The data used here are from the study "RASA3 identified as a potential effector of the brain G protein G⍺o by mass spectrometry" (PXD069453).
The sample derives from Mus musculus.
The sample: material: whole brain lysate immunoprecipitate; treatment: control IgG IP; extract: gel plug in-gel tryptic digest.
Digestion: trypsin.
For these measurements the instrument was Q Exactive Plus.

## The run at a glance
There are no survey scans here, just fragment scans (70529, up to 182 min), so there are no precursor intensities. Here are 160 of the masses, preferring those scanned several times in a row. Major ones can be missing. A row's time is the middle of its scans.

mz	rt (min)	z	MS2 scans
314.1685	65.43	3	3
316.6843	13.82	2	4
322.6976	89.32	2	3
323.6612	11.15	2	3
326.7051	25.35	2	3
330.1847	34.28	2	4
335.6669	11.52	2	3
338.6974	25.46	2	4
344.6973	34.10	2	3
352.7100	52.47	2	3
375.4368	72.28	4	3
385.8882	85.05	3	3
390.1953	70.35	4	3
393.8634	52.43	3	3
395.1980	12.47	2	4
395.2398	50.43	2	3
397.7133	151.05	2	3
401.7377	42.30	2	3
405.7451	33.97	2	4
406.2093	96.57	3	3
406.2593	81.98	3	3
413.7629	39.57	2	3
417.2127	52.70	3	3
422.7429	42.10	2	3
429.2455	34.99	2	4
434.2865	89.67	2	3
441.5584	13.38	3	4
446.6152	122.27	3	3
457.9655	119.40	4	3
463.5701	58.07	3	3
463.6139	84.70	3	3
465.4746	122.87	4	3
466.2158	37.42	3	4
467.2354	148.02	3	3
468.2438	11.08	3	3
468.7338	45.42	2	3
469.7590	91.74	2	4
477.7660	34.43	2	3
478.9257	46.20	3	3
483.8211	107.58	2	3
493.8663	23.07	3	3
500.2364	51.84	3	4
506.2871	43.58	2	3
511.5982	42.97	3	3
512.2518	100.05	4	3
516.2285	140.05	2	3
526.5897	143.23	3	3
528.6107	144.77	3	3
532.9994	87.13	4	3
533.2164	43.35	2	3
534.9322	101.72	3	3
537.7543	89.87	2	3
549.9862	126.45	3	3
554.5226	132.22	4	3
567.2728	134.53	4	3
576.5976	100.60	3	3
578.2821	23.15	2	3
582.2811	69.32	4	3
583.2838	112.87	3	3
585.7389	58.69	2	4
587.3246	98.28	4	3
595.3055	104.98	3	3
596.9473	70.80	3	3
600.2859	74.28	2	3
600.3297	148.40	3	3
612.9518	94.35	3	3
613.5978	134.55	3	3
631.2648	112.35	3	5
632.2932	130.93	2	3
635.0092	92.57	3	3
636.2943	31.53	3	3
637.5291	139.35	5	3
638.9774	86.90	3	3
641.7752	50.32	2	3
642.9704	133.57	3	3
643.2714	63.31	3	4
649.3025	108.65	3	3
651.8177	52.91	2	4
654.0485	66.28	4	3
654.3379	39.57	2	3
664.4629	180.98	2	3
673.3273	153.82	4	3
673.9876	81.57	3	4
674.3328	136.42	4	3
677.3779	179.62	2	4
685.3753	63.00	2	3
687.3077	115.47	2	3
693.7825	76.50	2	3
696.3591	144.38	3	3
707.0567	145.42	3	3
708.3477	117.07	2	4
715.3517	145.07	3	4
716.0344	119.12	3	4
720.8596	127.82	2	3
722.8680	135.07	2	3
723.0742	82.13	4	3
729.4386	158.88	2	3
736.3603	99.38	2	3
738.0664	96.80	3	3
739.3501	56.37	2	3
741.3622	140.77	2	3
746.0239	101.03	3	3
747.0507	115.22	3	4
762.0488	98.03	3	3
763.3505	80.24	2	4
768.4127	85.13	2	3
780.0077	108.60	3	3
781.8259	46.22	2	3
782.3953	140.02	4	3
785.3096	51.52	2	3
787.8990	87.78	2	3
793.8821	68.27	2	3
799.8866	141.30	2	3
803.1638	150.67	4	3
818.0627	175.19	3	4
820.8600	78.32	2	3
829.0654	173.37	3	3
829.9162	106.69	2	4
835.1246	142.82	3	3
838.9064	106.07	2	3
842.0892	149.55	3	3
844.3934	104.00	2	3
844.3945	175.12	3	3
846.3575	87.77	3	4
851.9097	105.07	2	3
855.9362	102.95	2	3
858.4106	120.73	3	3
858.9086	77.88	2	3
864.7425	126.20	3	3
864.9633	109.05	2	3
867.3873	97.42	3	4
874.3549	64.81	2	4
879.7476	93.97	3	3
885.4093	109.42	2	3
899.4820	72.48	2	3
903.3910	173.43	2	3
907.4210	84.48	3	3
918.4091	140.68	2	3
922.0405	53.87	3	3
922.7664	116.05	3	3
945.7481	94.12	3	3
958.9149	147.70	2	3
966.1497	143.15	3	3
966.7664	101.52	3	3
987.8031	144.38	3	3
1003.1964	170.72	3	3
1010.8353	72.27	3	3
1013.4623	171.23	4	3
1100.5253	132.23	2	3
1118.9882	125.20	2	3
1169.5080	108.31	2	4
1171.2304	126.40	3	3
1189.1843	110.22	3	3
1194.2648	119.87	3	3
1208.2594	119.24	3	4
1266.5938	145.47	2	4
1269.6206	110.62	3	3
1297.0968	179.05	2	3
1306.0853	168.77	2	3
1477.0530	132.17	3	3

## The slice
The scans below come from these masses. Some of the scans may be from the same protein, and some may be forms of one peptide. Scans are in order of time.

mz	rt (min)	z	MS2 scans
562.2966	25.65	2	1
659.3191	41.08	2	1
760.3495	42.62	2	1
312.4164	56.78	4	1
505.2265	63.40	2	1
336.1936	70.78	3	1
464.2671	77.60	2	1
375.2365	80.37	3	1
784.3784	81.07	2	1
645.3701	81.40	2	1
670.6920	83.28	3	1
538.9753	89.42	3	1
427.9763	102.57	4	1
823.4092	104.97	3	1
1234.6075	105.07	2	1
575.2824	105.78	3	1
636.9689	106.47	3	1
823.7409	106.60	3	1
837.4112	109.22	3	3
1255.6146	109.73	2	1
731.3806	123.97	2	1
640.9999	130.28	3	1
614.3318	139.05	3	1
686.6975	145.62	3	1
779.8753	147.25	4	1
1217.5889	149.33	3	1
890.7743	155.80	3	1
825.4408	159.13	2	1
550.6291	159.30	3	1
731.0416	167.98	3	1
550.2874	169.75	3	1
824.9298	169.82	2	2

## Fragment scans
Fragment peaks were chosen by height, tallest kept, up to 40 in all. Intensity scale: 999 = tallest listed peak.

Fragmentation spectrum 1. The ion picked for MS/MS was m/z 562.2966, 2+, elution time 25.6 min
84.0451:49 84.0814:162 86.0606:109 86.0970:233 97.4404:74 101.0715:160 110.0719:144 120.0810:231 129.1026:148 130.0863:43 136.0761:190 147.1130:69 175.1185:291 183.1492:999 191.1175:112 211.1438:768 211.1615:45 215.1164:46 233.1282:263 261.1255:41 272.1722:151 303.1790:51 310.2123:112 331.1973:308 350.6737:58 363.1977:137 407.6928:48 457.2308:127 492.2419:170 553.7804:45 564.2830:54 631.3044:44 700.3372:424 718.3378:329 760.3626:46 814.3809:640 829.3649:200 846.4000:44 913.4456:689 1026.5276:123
Suggested sequence: PIVNHAETSR
ID confidence: high
From: Cryptochrome-2 (Cry2, Q9R194)
Identified fragments:
84.0451: imm E-H2O
86.0970: imm L/I
110.0719: imm H
175.1185: y1
183.1492: a2
211.1438: b2
310.2123: b3
350.6737: y6++
363.1977: y3
407.6928: y7++
457.2308: y8++
492.2419: y4
553.7804: precursor-NH3++
700.3372: y6
814.3809: y7
913.4456: y8
1026.5276: y9

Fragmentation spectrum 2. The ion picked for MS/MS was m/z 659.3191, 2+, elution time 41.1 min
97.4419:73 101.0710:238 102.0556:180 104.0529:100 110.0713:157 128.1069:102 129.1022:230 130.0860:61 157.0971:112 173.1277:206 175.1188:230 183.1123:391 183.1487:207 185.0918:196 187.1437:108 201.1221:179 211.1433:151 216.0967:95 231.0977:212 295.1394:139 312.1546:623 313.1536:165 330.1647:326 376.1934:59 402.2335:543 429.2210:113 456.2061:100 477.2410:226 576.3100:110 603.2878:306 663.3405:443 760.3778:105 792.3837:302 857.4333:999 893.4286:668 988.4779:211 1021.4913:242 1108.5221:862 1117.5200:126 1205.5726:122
Suggested sequence: VTEMPTQEPASK
ID confidence: fairly high
From: Cryptochrome-2 (Cry2, Q9R194)
Identified fragments:
101.0710: imm Q
102.0556: imm E
104.0529: imm M
129.1022: y1-H2O
130.0860: y1-NH3
173.1277: a2
183.1123: b2-H2O
201.1221: b2
312.1546: b3-H2O
330.1647: b3
402.2335: y4
429.2210: y8++
456.2061: int(PTQE)
760.3778: y7
857.4333: y8
988.4779: y9
1117.5200: y10

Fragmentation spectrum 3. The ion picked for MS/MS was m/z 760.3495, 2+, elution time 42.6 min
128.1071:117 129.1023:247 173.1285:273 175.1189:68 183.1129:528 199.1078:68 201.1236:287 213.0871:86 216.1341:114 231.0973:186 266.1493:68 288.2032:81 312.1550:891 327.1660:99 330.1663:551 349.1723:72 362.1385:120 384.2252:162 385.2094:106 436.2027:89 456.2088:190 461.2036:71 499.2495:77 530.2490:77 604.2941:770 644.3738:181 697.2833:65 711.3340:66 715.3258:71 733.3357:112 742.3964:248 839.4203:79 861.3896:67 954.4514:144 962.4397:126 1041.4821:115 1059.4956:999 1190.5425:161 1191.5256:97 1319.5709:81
Against scan 2, the neutral mass is about 202.06 Da heavier. Shared peaks include scan 2's b2 and b3. Shifted by that mass, divided by the ion's charge: scan 2's y4 to 604.2941 (y6 here), y7 to 962.4397 (y9 here), y8 to 1059.4956 (y10 here), y8++ to 530.2490 (y10++ here), y9 to 1190.5425 (y11 here).
Suggested sequence: VTEMPTQEPASKDS
ID confidence: high
From: Cryptochrome-2 (Cry2, Q9R194)
Identified fragments:
173.1285: a2
183.1129: b2-H2O
199.1078: int(PT)
201.1236: b2
213.0871: int(TE-H2O)
216.1341: int(SK)
231.0973: int(TE)
312.1550: b3-H2O
327.1660: int(PTQ)
330.1663: b3
349.1723: y3
362.1385: int(TEM)
384.2252: int(PASK)
436.2027: y4
456.2088: int(PTQE)
461.2036: b4
499.2495: int(PASKD)
530.2490: y10++
604.2941: y6
715.3258: y7-H2O
733.3357: y7
861.3896: y8
962.4397: y9
1041.4821: y10-H2O
1059.4956: y10
1190.5425: y11
1319.5709: y12

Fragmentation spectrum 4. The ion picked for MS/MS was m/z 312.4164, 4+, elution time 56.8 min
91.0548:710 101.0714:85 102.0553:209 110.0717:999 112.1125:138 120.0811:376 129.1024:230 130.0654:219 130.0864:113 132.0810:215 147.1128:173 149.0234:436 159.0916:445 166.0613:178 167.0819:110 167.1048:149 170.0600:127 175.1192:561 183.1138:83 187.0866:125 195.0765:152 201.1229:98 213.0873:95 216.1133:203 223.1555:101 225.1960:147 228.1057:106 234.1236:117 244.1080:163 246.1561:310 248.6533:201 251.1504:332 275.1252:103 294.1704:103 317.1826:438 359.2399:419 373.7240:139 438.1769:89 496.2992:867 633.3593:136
Suggested sequence: QEGWIHHLAR
ID confidence: high
From: Cryptochrome-2 (Cry2, Q9R194) (or a close relative)
Identified fragments:
101.0714: a1
102.0553: imm E
110.0717: imm H
159.0916: imm W
175.1192: y1
216.1133: int(GW-CO)
223.1555: int(IH-CO)
244.1080: int(GW)
246.1561: y2
248.6533: y4++
251.1504: int(IH)
275.1252: int(HH)
317.1826: y5++
359.2399: y3
373.7240: y6++
496.2992: y4
633.3593: y5

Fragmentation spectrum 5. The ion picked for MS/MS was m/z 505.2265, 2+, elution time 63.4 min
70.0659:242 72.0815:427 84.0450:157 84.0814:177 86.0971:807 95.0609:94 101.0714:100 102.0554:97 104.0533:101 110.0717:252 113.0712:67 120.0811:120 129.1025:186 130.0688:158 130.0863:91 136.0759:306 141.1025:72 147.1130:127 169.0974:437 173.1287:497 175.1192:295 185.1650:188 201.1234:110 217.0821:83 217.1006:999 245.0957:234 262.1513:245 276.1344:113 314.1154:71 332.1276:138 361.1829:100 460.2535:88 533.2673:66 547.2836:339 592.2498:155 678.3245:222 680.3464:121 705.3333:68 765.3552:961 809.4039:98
Suggested sequence: (+26)-SMSMSVGER
ID confidence: medium
From: Ig kappa chain V-V region MOPC 21 (P01634), if the peptide is right
Identified fragments:
72.0815: imm V
84.0450: imm E-H2O
102.0554: imm E
104.0533: imm M
175.1192: y1
217.1006: a2
245.0957: b2
314.1154: b3-H2O
332.1276: b3
361.1829: y3
460.2535: y4
547.2836: y5
678.3245: y6
765.3552: y7

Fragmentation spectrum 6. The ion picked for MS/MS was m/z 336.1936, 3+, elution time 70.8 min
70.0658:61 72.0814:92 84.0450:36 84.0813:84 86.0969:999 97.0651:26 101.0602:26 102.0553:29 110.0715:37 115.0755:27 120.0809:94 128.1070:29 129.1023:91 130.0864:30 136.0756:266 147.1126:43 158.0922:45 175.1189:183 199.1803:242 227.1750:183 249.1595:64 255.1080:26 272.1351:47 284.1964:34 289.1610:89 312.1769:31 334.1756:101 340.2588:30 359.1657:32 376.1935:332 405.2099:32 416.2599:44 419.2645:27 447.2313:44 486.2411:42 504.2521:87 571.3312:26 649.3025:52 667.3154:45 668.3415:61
Suggested sequence: LLIYGASNR
ID confidence: high
From: Ig kappa chain V-V region MOPC 21 (P01634) (or a close relative)
Identified fragments:
86.0969: imm L/I
136.0756: imm Y
158.0922: y1-NH3
175.1189: y1
199.1803: a2
227.1750: b2
272.1351: y2-NH3
289.1610: y2
334.1756: int(IYG)
340.2588: b3
359.1657: y3-NH3
376.1935: y3
405.2099: int(IYGA)
447.2313: y4
486.2411: y5-H2O
504.2521: y5
649.3025: y6-H2O
667.3154: y6

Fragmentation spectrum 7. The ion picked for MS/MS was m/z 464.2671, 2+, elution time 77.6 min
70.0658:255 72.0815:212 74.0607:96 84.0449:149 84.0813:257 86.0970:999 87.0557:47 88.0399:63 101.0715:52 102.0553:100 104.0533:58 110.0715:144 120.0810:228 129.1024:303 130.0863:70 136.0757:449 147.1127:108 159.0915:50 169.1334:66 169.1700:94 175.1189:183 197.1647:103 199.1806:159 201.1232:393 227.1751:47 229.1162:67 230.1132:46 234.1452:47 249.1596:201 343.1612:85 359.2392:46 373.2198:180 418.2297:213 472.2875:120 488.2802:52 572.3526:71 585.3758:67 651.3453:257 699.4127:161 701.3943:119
Suggested sequence: DINLVPTR
ID confidence: high
From: Pleckstrin homology domain-containing family A member 6 (Plekha6, Q7TQG1)
Identified fragments:
70.0658: imm P
72.0815: imm V
74.0607: imm T
86.0970: imm L/I
87.0557: imm N
88.0399: a1
175.1189: y1
201.1232: a2
229.1162: b2
343.1612: b3
373.2198: y3
472.2875: y4
585.3758: y5
699.4127: y6

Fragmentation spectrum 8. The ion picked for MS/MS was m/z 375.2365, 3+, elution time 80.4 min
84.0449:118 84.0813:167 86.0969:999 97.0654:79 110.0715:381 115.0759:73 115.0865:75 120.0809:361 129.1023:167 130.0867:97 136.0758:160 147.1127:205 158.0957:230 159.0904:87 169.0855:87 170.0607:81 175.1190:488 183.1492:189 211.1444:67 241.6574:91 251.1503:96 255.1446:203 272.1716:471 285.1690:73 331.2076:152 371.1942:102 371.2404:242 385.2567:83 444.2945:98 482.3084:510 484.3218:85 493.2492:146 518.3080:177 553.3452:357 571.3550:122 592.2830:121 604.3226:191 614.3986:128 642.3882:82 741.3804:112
Suggested sequence: RLTISAPLPR
ID confidence: high
From: Dynamin-3 (Dnm3, Q8BZ98)
Identified fragments:
86.0969: imm L/I
175.1190: y1
183.1492: int(PL-CO)
211.1444: int(PL)
241.6574: y4++
255.1446: y2-NH3
272.1716: y2
371.2404: b3
385.2567: y3
482.3084: y4
484.3218: b4
553.3452: y5
571.3550: b5
614.3986: a6
642.3882: b6

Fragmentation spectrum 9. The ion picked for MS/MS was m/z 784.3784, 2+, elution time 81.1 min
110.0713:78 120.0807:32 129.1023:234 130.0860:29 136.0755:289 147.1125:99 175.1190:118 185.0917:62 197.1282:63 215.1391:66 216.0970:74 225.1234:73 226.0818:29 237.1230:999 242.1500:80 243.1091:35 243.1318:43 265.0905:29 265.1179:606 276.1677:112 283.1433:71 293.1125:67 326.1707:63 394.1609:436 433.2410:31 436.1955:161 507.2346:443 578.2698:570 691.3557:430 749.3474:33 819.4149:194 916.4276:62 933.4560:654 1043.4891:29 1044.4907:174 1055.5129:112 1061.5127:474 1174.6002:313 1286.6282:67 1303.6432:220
Suggested sequence: TYELQNQLAAC(cam)TR
ID confidence: high
From: Fibronectin type III and SPRY domain-containing protein 1 (Fsd1, Q7TPM6)
Identified fragments:
136.0755: imm Y
175.1190: y1
215.1391: int(EL-CO)
225.1234: int(EL-H2O)
237.1230: a2
242.1500: int(LQ)
243.1091: int(QN)
243.1318: int(EL)
265.1179: b2
276.1677: y2
293.1125: int(YE)
394.1609: b3
436.1955: y3
507.2346: y4
578.2698: y5
691.3557: y6
749.3474: b6
819.4149: y7
916.4276: y8-NH3
933.4560: y8
1044.4907: b9-NH3
1174.6002: y10
1303.6432: y11

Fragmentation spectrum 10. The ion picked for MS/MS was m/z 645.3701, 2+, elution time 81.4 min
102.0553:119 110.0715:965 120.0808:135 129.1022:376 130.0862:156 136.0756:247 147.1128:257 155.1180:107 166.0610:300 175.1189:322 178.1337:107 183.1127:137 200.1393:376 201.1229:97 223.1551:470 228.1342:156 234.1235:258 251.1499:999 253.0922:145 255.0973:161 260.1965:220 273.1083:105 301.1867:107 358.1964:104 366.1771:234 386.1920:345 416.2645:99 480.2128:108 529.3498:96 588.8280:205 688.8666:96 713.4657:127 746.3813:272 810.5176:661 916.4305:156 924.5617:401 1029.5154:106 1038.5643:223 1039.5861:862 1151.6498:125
Suggested sequence: LHDNPALLAAVR
ID confidence: high
From: Cryptochrome-2 (Cry2, Q9R194)
Identified fragments:
110.0715: imm H
175.1189: y1
223.1551: a2
251.1499: b2
253.0922: int(HD)
366.1771: b3
416.2645: y4
529.3498: y5
588.8280: y11++
713.4657: y7
810.5176: y8
924.5617: y9
1039.5861: y10

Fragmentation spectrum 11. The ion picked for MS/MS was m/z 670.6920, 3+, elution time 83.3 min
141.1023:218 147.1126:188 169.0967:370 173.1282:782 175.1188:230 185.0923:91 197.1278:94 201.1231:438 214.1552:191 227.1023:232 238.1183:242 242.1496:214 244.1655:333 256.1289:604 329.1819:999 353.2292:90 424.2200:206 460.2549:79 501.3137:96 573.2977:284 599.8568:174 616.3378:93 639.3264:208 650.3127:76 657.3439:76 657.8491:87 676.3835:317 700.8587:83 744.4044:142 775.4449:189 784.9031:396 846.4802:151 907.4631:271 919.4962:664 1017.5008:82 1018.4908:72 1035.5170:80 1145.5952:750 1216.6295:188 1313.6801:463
Suggested sequence: SLQLPASPAPEPSTRPAYK
ID confidence: high
From: Pleckstrin homology domain-containing family A member 6 (Plekha6, Q7TQG1)
Identified fragments:
141.1023: int(PA-CO)
147.1126: y1
169.0967: int(PA)
173.1282: a2
185.0923: int(SP)
201.1231: b2
214.1552: int(LQ-CO)
227.1023: int(PE)
238.1183: int(PAS-H2O)
242.1496: int(LQ)
256.1289: int(PAS)
329.1819: b3
424.2200: int(PASPA)
460.2549: y8++
573.2977: y10++
657.3439: y12++
657.8491: y12++ M+1
700.8587: y13++
784.9031: y15++
919.4962: y8
1145.5952: y10
1216.6295: y11
1313.6801: y12

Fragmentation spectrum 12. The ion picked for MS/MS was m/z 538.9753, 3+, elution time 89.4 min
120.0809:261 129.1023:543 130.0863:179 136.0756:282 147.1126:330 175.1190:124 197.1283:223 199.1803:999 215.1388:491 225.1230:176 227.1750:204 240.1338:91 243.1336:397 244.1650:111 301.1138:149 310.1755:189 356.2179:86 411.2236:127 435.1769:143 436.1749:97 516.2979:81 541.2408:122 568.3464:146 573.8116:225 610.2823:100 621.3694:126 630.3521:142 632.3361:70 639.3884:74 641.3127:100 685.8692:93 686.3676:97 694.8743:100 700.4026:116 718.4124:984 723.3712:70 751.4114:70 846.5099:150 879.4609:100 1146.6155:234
Suggested sequence: IIELN(deam)GQKPPLTYK
ID confidence: high
From: Cryptochrome-2 (Cry2, Q9R194)
Identified fragments:
129.1023: y1-H2O
130.0863: y1-NH3
136.0756: imm Y
147.1126: y1
197.1283: int(LT-H2O)
199.1803: a2
215.1388: int(LT)
225.1230: int(IE-H2O)
227.1750: b2
243.1336: int(IE)
301.1138: int(N(deam)GQ)
310.1755: y2
356.2179: b3
411.2236: y3
516.2979: y9++
573.8116: y10++
630.3521: y11++
685.8692: y12-H2O++
686.3676: y12-NH3++
694.8743: y12++
700.4026: y6-H2O
718.4124: y6
751.4114: y13++
846.5099: y7
1146.6155: y10

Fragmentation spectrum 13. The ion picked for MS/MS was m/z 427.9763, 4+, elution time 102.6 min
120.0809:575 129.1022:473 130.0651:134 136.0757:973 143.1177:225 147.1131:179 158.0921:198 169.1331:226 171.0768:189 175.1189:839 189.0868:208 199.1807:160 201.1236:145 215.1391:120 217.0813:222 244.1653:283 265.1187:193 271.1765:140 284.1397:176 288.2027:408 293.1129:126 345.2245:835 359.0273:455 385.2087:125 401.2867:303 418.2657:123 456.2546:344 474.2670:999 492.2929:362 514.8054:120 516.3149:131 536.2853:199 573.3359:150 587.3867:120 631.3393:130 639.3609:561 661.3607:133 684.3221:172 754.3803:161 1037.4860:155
Suggested sequence: LKEDHPWMVVEGIR
ID confidence: fairly high
From: Fibronectin type III and SPRY domain-containing protein 1 (Fsd1, Q7TPM6)
Identified fragments:
158.0921: y1-NH3
175.1189: y1
271.1765: y2-NH3
288.2027: y2
345.2245: y3
385.2087: int(VVEG)
456.2546: y4-H2O
474.2670: y4
573.3359: y5
1037.4860: b8

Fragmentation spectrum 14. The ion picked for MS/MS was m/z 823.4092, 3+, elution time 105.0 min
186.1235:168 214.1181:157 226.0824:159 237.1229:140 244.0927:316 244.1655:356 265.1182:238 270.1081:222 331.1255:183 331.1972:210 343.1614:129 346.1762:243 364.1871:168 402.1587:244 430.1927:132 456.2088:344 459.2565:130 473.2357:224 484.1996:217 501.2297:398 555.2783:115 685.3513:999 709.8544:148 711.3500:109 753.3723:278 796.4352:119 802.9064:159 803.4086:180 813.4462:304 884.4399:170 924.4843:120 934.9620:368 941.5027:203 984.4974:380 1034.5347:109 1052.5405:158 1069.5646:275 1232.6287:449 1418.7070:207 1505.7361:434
Suggested sequence: ASENVVTYVSWYQQKPEQSPK
ID confidence: high
From: Ig kappa chain V-V region MOPC 21 (P01634)
Identified fragments:
186.1235: int(NV-CO)
214.1181: int(NV)
226.0824: int(EN-H2O)
237.1229: int(TY-CO)
244.0927: int(EN)
244.1655: y2
265.1182: int(TY)
270.1081: b3-H2O
331.1255: int(SEN)
331.1972: y3
343.1614: int(ENV)
346.1762: int(VTY-H2O)
364.1871: int(VTY)
402.1587: b4
430.1927: int(SENV)
459.2565: y4
473.2357: a5
484.1996: b5-NH3
501.2297: b5
685.3513: y6
709.8544: y11++
753.3723: y12++
802.9064: y13++
803.4086: y13++ M+1
813.4462: y7
884.4399: y14++
924.4843: y8-NH3
934.9620: y15++
941.5027: y8
984.4974: y16++
1052.5405: y9-NH3
1069.5646: y9
1232.6287: y10
1418.7070: y11
1505.7361: y12

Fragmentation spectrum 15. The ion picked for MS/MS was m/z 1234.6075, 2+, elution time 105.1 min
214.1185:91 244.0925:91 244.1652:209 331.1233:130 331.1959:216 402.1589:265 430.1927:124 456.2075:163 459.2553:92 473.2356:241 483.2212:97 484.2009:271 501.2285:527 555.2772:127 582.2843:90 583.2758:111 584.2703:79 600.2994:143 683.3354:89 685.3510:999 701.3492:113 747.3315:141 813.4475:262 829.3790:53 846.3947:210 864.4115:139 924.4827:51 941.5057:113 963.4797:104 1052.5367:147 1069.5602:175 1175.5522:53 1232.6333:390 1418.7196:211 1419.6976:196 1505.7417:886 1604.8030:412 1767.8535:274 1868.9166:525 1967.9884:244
Same neutral mass as scan 14, in a different charge state and at about the same time. Shared peaks include that scan's y4, y6, y7, y8, y9, y10, y11 and y12.
Suggested sequence: ASENVVTYVSWYQQKPEQSPK
ID confidence: high
From: Ig kappa chain V-V region MOPC 21 (P01634)
Identified fragments:
214.1185: int(NV)
244.0925: int(EN)
244.1652: y2
331.1233: int(SEN)
331.1959: y3
402.1589: b4
430.1927: int(SENV)
459.2553: y4
473.2356: a5
483.2212: b5-H2O
484.2009: b5-NH3
501.2285: b5
582.2843: b6-H2O
583.2758: b6-NH3
600.2994: b6
683.3354: b7-H2O
685.3510: y6
701.3492: b7
813.4475: y7
846.3947: b8-H2O
864.4115: b8
924.4827: y8-NH3
941.5057: y8
963.4797: b9
1052.5367: y9-NH3
1069.5602: y9
1232.6333: y10
1418.7196: y11
1505.7417: y12
1604.8030: y13
1767.8535: y14
1868.9166: y15
1967.9884: y16

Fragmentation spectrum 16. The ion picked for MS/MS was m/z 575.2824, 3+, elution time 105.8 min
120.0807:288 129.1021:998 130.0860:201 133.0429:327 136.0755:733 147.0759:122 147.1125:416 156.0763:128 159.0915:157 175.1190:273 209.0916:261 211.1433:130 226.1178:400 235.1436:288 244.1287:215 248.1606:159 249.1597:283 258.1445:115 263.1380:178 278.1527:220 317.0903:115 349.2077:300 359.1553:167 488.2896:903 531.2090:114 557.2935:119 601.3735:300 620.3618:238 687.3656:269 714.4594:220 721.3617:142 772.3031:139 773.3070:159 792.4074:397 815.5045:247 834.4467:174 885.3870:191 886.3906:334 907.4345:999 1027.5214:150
Suggested sequence: YIYEPWNAPESVQK
ID confidence: low
From: Cryptochrome-2 (Cry2, Q9R194), if the peptide is right
Identified fragments:
129.1021: y1-H2O
130.0860: y1-NH3
136.0755: imm Y
147.1125: y1
159.0915: imm W
249.1597: a2
258.1445: y2-NH3
687.3656: y6

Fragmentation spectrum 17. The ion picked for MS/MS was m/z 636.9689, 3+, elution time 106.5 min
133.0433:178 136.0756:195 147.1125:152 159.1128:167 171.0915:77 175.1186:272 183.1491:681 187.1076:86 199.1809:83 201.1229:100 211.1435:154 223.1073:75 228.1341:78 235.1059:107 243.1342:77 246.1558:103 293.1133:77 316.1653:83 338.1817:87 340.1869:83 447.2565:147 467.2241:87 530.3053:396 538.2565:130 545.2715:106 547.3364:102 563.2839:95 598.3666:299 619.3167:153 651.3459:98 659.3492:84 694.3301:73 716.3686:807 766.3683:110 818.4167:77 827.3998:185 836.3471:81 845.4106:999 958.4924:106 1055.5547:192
Suggested sequence: FSVQTMC(cam)PIEGEGNIAR
ID confidence: high
From: Aminoacyl tRNA synthase complex-interacting multifunctional protein 2 (Aimp2, Q8R010)
Identified fragments:
133.0433: imm C(cam)
159.1128: int(SV-CO)
175.1186: y1
183.1491: int(PI-CO)
187.1076: int(SV)
211.1435: int(PI)
228.1341: int(VQ)
235.1059: b2
243.1342: int(IE)
246.1558: y2
316.1653: b3-H2O
340.1869: int(PIE)
530.3053: y5
545.2715: b5-H2O
563.2839: b5
659.3492: y6
694.3301: b6
716.3686: y7
827.3998: y8-H2O
836.3471: b7-H2O
845.4106: y8
958.4924: y9
1055.5547: y10

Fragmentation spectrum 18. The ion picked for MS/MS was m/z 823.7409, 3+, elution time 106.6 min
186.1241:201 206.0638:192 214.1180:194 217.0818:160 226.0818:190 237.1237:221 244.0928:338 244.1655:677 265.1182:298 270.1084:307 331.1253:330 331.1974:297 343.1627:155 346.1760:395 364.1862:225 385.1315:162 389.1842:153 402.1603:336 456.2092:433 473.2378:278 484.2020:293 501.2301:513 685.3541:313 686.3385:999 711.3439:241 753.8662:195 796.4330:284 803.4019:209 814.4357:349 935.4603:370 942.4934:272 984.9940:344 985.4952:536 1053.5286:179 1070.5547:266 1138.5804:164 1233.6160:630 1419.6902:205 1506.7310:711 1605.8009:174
Against scan 14, the neutral mass is about 1.00 Da heavier. The peaks in common include scan 14's b4, b5, y2 and y3. Shifted by that mass: scan 14's y6 to 686.3385, y7 to 814.4357, y8 to 942.4934, y9 to 1070.5547, y10 to 1233.6160.
Suggested sequence: ASENVVTYVSWYQQKPEQ(deam)SPK
ID confidence: fairly high
From: Ig kappa chain V-V region MOPC 21 (P01634)
Identified fragments:
186.1241: int(NV-CO)
214.1180: int(NV)
217.0818: int(SE)
226.0818: int(EN-H2O)
237.1237: int(TY-CO)
244.0928: int(EN)
244.1655: y2
265.1182: int(TY)
270.1084: b3-H2O
331.1253: int(SEN)
331.1974: y3
343.1627: int(ENV)
346.1760: int(VTY-H2O)
364.1862: int(VTY)
385.1315: b4-NH3
402.1603: b4
473.2378: a5
484.2020: b5-NH3
501.2301: b5
686.3385: y6
753.8662: y12++
796.4330: y7-H2O
803.4019: y13++
814.4357: y7
935.4603: y15++
942.4934: y8
984.9940: y16++
985.4952: y16++ M+1
1053.5286: y9-NH3
1070.5547: y9
1233.6160: y10
1419.6902: y11
1506.7310: y12
1605.8009: y13

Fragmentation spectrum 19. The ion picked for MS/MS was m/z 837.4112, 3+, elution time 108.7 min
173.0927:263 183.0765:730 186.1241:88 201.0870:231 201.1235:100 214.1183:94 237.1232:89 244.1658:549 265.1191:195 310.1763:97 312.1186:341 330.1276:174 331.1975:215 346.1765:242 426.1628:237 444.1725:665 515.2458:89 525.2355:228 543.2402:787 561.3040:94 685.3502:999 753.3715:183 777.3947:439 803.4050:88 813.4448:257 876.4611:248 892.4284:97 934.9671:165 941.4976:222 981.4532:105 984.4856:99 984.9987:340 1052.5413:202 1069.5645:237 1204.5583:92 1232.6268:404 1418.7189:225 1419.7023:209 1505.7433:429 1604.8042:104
Relative to scan 14, this peptide measures about 42.01 Da heavier. Shared peaks include that scan's y7, y8, y9, y10, y11, y12, y12++ and y15++. Shifted by that mass: scan 14's b4 to 444.1725, b5 to 543.2402.
Suggested sequence: (ac)-ASENVVTYVSWYQQKPEQSPK
ID confidence: fairly high
From: Ig kappa chain V-V region MOPC 21 (P01634)
Identified fragments:
173.0927: a2
183.0765: b2-H2O
186.1241: int(NV-CO)
201.0870: b2
201.1235: int(VT)
214.1183: int(NV)
237.1232: int(TY-CO)
244.1658: y2
265.1191: int(TY)
312.1186: b3-H2O
330.1276: b3
331.1975: y3
426.1628: b4-H2O
444.1725: b4
515.2458: a5
525.2355: b5-H2O
543.2402: b5
685.3502: y6
753.3715: y12++
813.4448: y7
934.9671: y15++
941.4976: y8
1052.5413: y9-NH3
1069.5645: y9
1232.6268: y10
1418.7189: y11
1505.7433: y12
1604.8042: y13

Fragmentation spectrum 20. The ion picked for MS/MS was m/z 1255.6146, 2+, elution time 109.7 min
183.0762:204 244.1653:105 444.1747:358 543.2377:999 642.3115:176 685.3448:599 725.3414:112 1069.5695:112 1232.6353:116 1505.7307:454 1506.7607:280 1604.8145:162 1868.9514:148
Suggested sequence: (ac)-ASENVVTYVSWYQQKPEQSPK
ID confidence: low
From: Ig kappa chain V-V region MOPC 21 (P01634), if the peptide is right
Identified fragments:
183.0762: b2-H2O
244.1653: y2
444.1747: b4
543.2377: b5
642.3115: b6
685.3448: y6
725.3414: b7-H2O
1069.5695: y9
1232.6353: y10
1505.7307: y12
1604.8145: y13
1868.9514: y15

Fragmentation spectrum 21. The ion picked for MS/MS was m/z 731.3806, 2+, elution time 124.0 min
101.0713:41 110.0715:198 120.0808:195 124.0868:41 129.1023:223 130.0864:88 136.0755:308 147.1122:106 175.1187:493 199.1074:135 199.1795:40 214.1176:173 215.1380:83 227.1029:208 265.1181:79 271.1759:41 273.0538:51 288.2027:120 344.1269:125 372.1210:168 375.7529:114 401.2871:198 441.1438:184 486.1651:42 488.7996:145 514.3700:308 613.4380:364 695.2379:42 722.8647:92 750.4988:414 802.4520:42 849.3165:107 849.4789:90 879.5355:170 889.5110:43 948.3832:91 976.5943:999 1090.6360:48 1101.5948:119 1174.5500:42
Suggested sequence: YPEENESVLLLR
ID confidence: fairly high
From: Dynein axonemal heavy chain 3 (Dnah3, Q8BW94)
Identified fragments:
136.0755: imm Y
175.1187: y1
271.1759: y2-NH3
288.2027: y2
401.2871: y3
514.3700: y4
613.4380: y5
722.8647: precursor-NH3++
849.3165: b7
948.3832: b8
1174.5500: b10

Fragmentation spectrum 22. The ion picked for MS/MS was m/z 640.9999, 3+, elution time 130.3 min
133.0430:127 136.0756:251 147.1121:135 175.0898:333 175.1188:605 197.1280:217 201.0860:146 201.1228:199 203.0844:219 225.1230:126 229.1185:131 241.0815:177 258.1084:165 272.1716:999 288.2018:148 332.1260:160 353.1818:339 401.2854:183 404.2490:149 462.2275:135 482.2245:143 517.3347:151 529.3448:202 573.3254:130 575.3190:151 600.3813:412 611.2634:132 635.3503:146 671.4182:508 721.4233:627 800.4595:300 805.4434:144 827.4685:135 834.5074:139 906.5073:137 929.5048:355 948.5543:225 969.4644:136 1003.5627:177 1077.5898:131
Suggested sequence: M(ox)NANSLLASPTGLSPYLR
ID confidence: fairly high
From: Cryptochrome-2 (Cry2, Q9R194) (or a close relative)
Identified fragments:
136.0756: imm Y
175.1188: y1
288.2018: y2
635.3503: y5
805.4434: y7
906.5073: y8
1003.5627: y9
Probably mixed in: MAENLGFLGSLK, 2+, precursor 640.34. Ions: y1 147.1121, b2 203.0844, b3 332.1260, y4 404.2490, y5 517.3347, y7 721.4233, y8 834.5074, y9 948.5543, y10 1077.5898

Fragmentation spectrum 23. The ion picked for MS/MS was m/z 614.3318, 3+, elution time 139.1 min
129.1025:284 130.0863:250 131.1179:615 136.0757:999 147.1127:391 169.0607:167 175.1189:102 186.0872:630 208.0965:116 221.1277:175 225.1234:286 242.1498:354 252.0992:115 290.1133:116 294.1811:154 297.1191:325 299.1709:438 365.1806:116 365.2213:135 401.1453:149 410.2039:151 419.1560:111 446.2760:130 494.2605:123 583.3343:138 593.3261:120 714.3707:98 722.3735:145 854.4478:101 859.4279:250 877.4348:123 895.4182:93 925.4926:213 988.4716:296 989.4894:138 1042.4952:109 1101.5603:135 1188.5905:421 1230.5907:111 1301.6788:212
Suggested sequence: LQGQLLSIEHEVEAFK
ID confidence: high
From: Dynamin-3 (Dnm3, Q8BZ98)
Identified fragments:
129.1025: y1-H2O
130.0863: y1-NH3
147.1127: y1
186.0872: int(QG)
225.1234: b2-NH3
242.1498: b2
294.1811: y2
299.1709: b3
365.2213: y3
410.2039: b4-NH3
494.2605: y4
593.3261: y5
722.3735: y6
859.4279: y7
988.4716: y8
1101.5603: y9
1188.5905: y10
1301.6788: y11

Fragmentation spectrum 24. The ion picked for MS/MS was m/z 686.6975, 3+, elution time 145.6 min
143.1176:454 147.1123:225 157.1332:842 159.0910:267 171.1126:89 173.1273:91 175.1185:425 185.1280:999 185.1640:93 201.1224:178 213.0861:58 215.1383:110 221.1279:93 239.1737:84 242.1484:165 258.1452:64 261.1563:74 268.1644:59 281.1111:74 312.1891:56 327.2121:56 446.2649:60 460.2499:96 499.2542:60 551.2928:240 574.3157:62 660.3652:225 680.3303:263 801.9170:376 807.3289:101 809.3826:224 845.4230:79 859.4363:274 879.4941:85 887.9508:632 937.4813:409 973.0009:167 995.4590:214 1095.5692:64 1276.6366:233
Suggested sequence: LAVGN(deam)GLRPAIWEEFTQR
ID confidence: high
From: Long-chain fatty acid transport protein 1 (Slc27a1, Q60714)
Identified fragments:
143.1176: int(AV-CO)
157.1332: a2
159.0910: imm W
171.1126: int(AV)
175.1185: y1
185.1280: b2
327.2121: int(GLR)
551.2928: y4
680.3303: y5
801.9170: y13++
809.3826: y6
859.4363: y14++
879.4941: b9
887.9508: y15++
937.4813: y16++
973.0009: y17++
995.4590: y7
1276.6366: y10

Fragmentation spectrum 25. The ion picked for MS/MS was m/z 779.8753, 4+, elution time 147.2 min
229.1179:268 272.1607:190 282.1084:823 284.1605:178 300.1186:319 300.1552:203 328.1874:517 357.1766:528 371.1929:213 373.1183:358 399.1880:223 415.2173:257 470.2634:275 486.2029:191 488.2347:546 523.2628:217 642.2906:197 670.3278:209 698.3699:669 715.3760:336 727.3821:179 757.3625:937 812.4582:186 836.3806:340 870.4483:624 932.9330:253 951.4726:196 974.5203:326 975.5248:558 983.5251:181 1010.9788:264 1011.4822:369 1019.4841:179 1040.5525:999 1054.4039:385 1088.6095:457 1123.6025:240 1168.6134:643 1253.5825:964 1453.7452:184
Suggested sequence: VLDSPVPDC(cam)LGVHC(cam)DFHQGLLSFYNAR
ID confidence: fairly high
From: Fibronectin type III and SPRY domain-containing protein 1 (Fsd1, Q7TPM6)
Identified fragments:
282.1084: int(DSP-H2O)
284.1605: int(SPV)
300.1186: int(DSP)
328.1874: b3
373.1183: int(PDC(cam))
399.1880: int(DSPV)
415.2173: b4
486.2029: int(PDC(cam)L)
523.2628: y4
642.2906: int(PDC(cam)LGV)
670.3278: y5
757.3625: y6
870.4483: y7
932.9330: y15++
983.5251: y8
1010.9788: y17++
1011.4822: y17++ M+1
1040.5525: y9
1168.6134: y10
1253.5825: y21++

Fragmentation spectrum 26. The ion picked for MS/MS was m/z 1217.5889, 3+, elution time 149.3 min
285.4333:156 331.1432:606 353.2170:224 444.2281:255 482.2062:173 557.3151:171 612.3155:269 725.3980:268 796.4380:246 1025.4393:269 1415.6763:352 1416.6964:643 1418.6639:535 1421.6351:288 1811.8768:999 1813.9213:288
Suggested sequence: GLC(cam)LLASVPSC(cam)VEDLSHPVAEPGSSQAGSISNTGPR selected as M+1
ID confidence: low
From: Cryptochrome-2 (Cry2, Q9R194), if the peptide is right
Identified fragments:
331.1432: b3
444.2281: b4
557.3151: b5
796.4380: b8-H2O
1415.6763: y15
1418.6639: y28++
1811.8768: y19

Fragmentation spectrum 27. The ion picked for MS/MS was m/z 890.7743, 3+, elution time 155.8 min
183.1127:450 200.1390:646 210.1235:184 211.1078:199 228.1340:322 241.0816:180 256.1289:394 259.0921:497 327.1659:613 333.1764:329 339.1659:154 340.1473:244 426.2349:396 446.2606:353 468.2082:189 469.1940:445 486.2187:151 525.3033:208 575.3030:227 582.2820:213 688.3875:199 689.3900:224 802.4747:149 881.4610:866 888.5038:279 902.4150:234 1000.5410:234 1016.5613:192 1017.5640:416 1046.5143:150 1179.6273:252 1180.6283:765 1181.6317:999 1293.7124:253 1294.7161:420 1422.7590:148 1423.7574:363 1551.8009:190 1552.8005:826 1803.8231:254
Suggested sequence: (ac)-AAAAVVAATVPAQSMGADGASSVHWFR
ID confidence: low
From: Cryptochrome-2 (Cry2, Q9R194), if the peptide is right
Identified fragments:
228.1340: a3
256.1289: b3
327.1659: b4
426.2349: b5
525.3033: b6
902.4150: y17++
1017.5640: b12-H2O
1046.5143: y9
1803.8231: y17
Probably mixed in: QVEELYQSLLELGEK, 2+, precursor 889.46. Ions: y3 333.1764, y4 446.2606, b4 486.2187, y5 575.3030, y6 688.3875, y8 888.5038, y9 1016.5613, y10 1179.6273

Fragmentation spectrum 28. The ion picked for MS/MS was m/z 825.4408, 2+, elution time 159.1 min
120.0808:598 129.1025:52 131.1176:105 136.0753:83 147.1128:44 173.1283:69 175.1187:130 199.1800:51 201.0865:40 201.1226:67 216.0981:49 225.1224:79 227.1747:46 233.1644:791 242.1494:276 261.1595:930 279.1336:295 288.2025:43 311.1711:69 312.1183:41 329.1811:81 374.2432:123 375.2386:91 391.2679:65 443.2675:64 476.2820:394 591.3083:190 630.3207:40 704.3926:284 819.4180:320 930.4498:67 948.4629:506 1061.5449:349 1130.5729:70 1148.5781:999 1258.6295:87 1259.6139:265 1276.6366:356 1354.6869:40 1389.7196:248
Suggested sequence: FLLQSLEDLDTSLR
ID confidence: high
From: Cryptochrome-2 (Cry2, Q9R194)
Identified fragments:
120.0808: imm F
173.1283: int(SL-CO)
175.1187: y1
199.1800: int(LL-CO)
201.1226: int(SL)
216.0981: int(QS)
227.1747: int(LL)
233.1644: a2
242.1494: int(LQ)
261.1595: b2
288.2025: y2
311.1711: int(LQS-H2O)
329.1811: int(LQS)
374.2432: b3
375.2386: y3
476.2820: y4
591.3083: y5
704.3926: y6
819.4180: y7
930.4498: y8-H2O
948.4629: y8
1061.5449: y9
1130.5729: y10-H2O
1148.5781: y10
1258.6295: b11-NH3
1259.6139: y11-NH3
1276.6366: y11
1389.7196: y12

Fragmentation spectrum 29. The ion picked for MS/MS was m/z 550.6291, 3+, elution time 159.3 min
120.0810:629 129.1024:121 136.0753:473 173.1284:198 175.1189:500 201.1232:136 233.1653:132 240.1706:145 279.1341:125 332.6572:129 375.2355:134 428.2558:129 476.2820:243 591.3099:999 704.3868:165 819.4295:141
The same neutral mass as scan 28, in a different charge state and at about the same time. The peaks in common include scan 28's y1, y3, y4, y5 and y6.
Suggested sequence: FLLQSLEDLDTSLR
ID confidence: fairly high
From: Cryptochrome-2 (Cry2, Q9R194)
Identified fragments:
120.0810: imm F
173.1284: int(SL-CO)
175.1189: y1
201.1232: int(SL)
233.1653: a2
375.2355: y3
476.2820: y4
591.3099: y5
704.3868: y6

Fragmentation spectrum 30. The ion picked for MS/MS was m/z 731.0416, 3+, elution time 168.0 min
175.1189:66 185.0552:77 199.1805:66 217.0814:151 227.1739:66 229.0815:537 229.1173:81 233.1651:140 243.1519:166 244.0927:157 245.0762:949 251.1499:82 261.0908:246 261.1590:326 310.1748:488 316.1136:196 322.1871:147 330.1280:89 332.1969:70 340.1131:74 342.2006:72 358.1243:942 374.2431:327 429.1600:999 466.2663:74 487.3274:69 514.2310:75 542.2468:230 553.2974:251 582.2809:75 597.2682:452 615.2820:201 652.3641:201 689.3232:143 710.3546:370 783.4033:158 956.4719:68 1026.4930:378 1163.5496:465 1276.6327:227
Suggested sequence: (ac)-ADEALFLLLHNEMVSGVYK
ID confidence: high
From: Trafficking protein particle complex subunit 6B (Trappc6b, Q9D289)
Identified fragments:
199.1805: int(LL-CO)
217.0814: int(DE-CO)
227.1739: int(LL)
229.0815: b2
233.1651: int(LF-CO)
244.0927: int(NE)
245.0762: int(DE)
251.1499: int(LH)
261.0908: int(EM)
261.1590: int(LF)
310.1748: y2
316.1136: int(DEA)
330.1280: a3
332.1969: int(ALF)
340.1131: b3-H2O
358.1243: b3
374.2431: int(LFL)
429.1600: b4
466.2663: y4
487.3274: int(LFLL)
542.2468: b5
553.2974: y5
582.2809: y10++
652.3641: y6
689.3232: b6
783.4033: y7
1026.4930: y9
1163.5496: y10
1276.6327: y11

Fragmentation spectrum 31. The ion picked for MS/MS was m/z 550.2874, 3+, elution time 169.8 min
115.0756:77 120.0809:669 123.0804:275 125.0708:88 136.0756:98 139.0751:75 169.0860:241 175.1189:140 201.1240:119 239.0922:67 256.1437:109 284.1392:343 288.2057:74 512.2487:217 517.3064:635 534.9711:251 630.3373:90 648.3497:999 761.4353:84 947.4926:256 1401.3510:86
Suggested sequence: TGFPWIDAIMTQLR
ID confidence: fairly high
From: Cryptochrome-2 (Cry2, Q9R194) (or a close relative)
Identified fragments:
120.0809: imm F
175.1189: y1
256.1437: int(PW-CO)
284.1392: int(PW)
288.2057: y2
512.2487: int(PWID)
517.3064: y4
630.3373: y5-H2O
648.3497: y5
761.4353: y6
947.4926: y8

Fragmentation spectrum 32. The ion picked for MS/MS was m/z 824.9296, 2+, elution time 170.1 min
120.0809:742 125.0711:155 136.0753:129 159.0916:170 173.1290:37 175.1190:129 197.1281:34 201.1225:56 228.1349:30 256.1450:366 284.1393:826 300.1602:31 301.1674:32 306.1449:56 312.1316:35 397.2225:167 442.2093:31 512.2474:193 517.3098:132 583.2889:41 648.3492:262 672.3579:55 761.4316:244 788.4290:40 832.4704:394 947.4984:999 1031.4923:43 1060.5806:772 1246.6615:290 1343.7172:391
Same neutral mass as scan 31, in a different charge state and at about the same time. The peaks in common include that scan's y1, y4, y5, y6 and y8.
Suggested sequence: TGFPWIDAIMTQLR
ID confidence: high
From: Cryptochrome-2 (Cry2, Q9R194) (or a close relative)
Identified fragments:
120.0809: imm F
159.0916: imm W
175.1190: y1
256.1450: int(PW-CO)
284.1393: int(PW)
306.1449: b3
397.2225: int(PWI)
512.2474: int(PWID)
517.3098: y4
583.2889: int(PWIDA)
648.3492: y5
672.3579: y11++
761.4316: y6
832.4704: y7
947.4984: y8
1060.5806: y9
1246.6615: y10
1343.7172: y11

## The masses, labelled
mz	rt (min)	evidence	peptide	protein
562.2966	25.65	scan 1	PIVNHAETSR	Cry2
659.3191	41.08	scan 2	VTEMPTQEPASK	Cry2
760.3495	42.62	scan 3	VTEMPTQEPASKDS	Cry2
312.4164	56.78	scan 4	QEGWIHHLAR	Cry2 (or a close relative)
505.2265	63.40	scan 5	(+26)-SMSMSVGER (uncertain)	Ig kappa chain V-V region MOPC 21 (P01634), if the peptide is right
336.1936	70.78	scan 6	LLIYGASNR	Ig kappa chain V-V region MOPC 21 (P01634) (or a close relative)
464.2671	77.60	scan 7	DINLVPTR	Plekha6
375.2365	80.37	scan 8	RLTISAPLPR	Dnm3
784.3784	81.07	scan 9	TYELQNQLAAC(cam)TR	Fsd1
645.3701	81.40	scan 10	LHDNPALLAAVR	Cry2
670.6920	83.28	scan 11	SLQLPASPAPEPSTRPAYK	Plekha6
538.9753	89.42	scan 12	IIELN(deam)GQKPPLTYK	Cry2
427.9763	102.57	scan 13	LKEDHPWMVVEGIR	Fsd1
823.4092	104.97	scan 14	ASENVVTYVSWYQQKPEQSPK	Ig kappa chain V-V region MOPC 21 (P01634)
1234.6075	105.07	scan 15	ASENVVTYVSWYQQKPEQSPK	Ig kappa chain V-V region MOPC 21 (P01634)
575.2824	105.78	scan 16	YIYEPWNAPESVQK (uncertain)	Cry2, if the peptide is right
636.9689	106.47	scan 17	FSVQTMC(cam)PIEGEGNIAR	Aimp2
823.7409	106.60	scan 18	ASENVVTYVSWYQQKPEQ(deam)SPK	Ig kappa chain V-V region MOPC 21 (P01634)
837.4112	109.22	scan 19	(ac)-ASENVVTYVSWYQQKPEQSPK	Ig kappa chain V-V region MOPC 21 (P01634)
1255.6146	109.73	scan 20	(ac)-ASENVVTYVSWYQQKPEQSPK (only a guess)	Ig kappa chain V-V region MOPC 21 (P01634), if the peptide is right
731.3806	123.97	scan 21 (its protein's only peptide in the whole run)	YPEENESVLLLR	Dnah3 (rests on one peptide)
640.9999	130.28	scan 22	M(ox)NANSLLASPTGLSPYLR	Cry2 (or a close relative)
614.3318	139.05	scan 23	LQGQLLSIEHEVEAFK	Dnm3
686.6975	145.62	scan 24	LAVGN(deam)GLRPAIWEEFTQR	Slc27a1
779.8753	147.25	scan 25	VLDSPVPDC(cam)LGVHC(cam)DFHQGLLSFYNAR	Fsd1
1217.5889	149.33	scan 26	GLC(cam)LLASVPSC(cam)VEDLSHPVAEPGSSQAGSISNTGPR selected as M+1 (uncertain)	Cry2, if the peptide is right
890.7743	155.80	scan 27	(ac)-AAAAVVAATVPAQSMGADGASSVHWFR (uncertain)	Cry2, if the peptide is right
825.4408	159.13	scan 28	FLLQSLEDLDTSLR	Cry2
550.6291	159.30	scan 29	FLLQSLEDLDTSLR	Cry2
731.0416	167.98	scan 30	(ac)-ADEALFLLLHNEMVSGVYK	Trappc6b
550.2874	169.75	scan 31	TGFPWIDAIMTQLR	Cry2 (or a close relative)
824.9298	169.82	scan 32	TGFPWIDAIMTQLR	Cry2 (or a close relative)

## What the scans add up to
- Scans 1, 2, 3, 4, 10, 12, 22, 28, 29, 31 and 32: 9 peptides of Cryptochrome-2 (Cry2, Q9R194). These scans cover residues 33-44, 72-85, 156-169, 257-274, 353-376, 487-496 and 579-592 of its 592 residues. 3 of the peptides could also come from a close relative. Scans 16, 26 and 27 may belong here too.
- Scans 6, 14, 15, 18 and 19: 2 peptides of Ig kappa chain V-V region MOPC 21 (P01634). These scans cover residues 54-83 of its 136 residues. 1 of the peptides could also come from a close relative. Scans 5 and 20 may belong here too.
- Scans 7 and 11: 2 peptides of Pleckstrin homology domain-containing family A member 6 (Plekha6, Q7TQG1). These scans cover residues 871-878 and 967-985 of its 1173 residues.
- Scans 8 and 23: 2 peptides of Dynamin-3 (Dnm3, Q8BZ98). These scans cover residues 300-315 and 773-782 of its 863 residues.
- Scans 9, 13 and 25: 3 peptides of Fibronectin type III and SPRY domain-containing protein 1 (Fsd1, Q7TPM6). These scans cover residues 77-89, 213-226 and 413-439 of its 496 residues.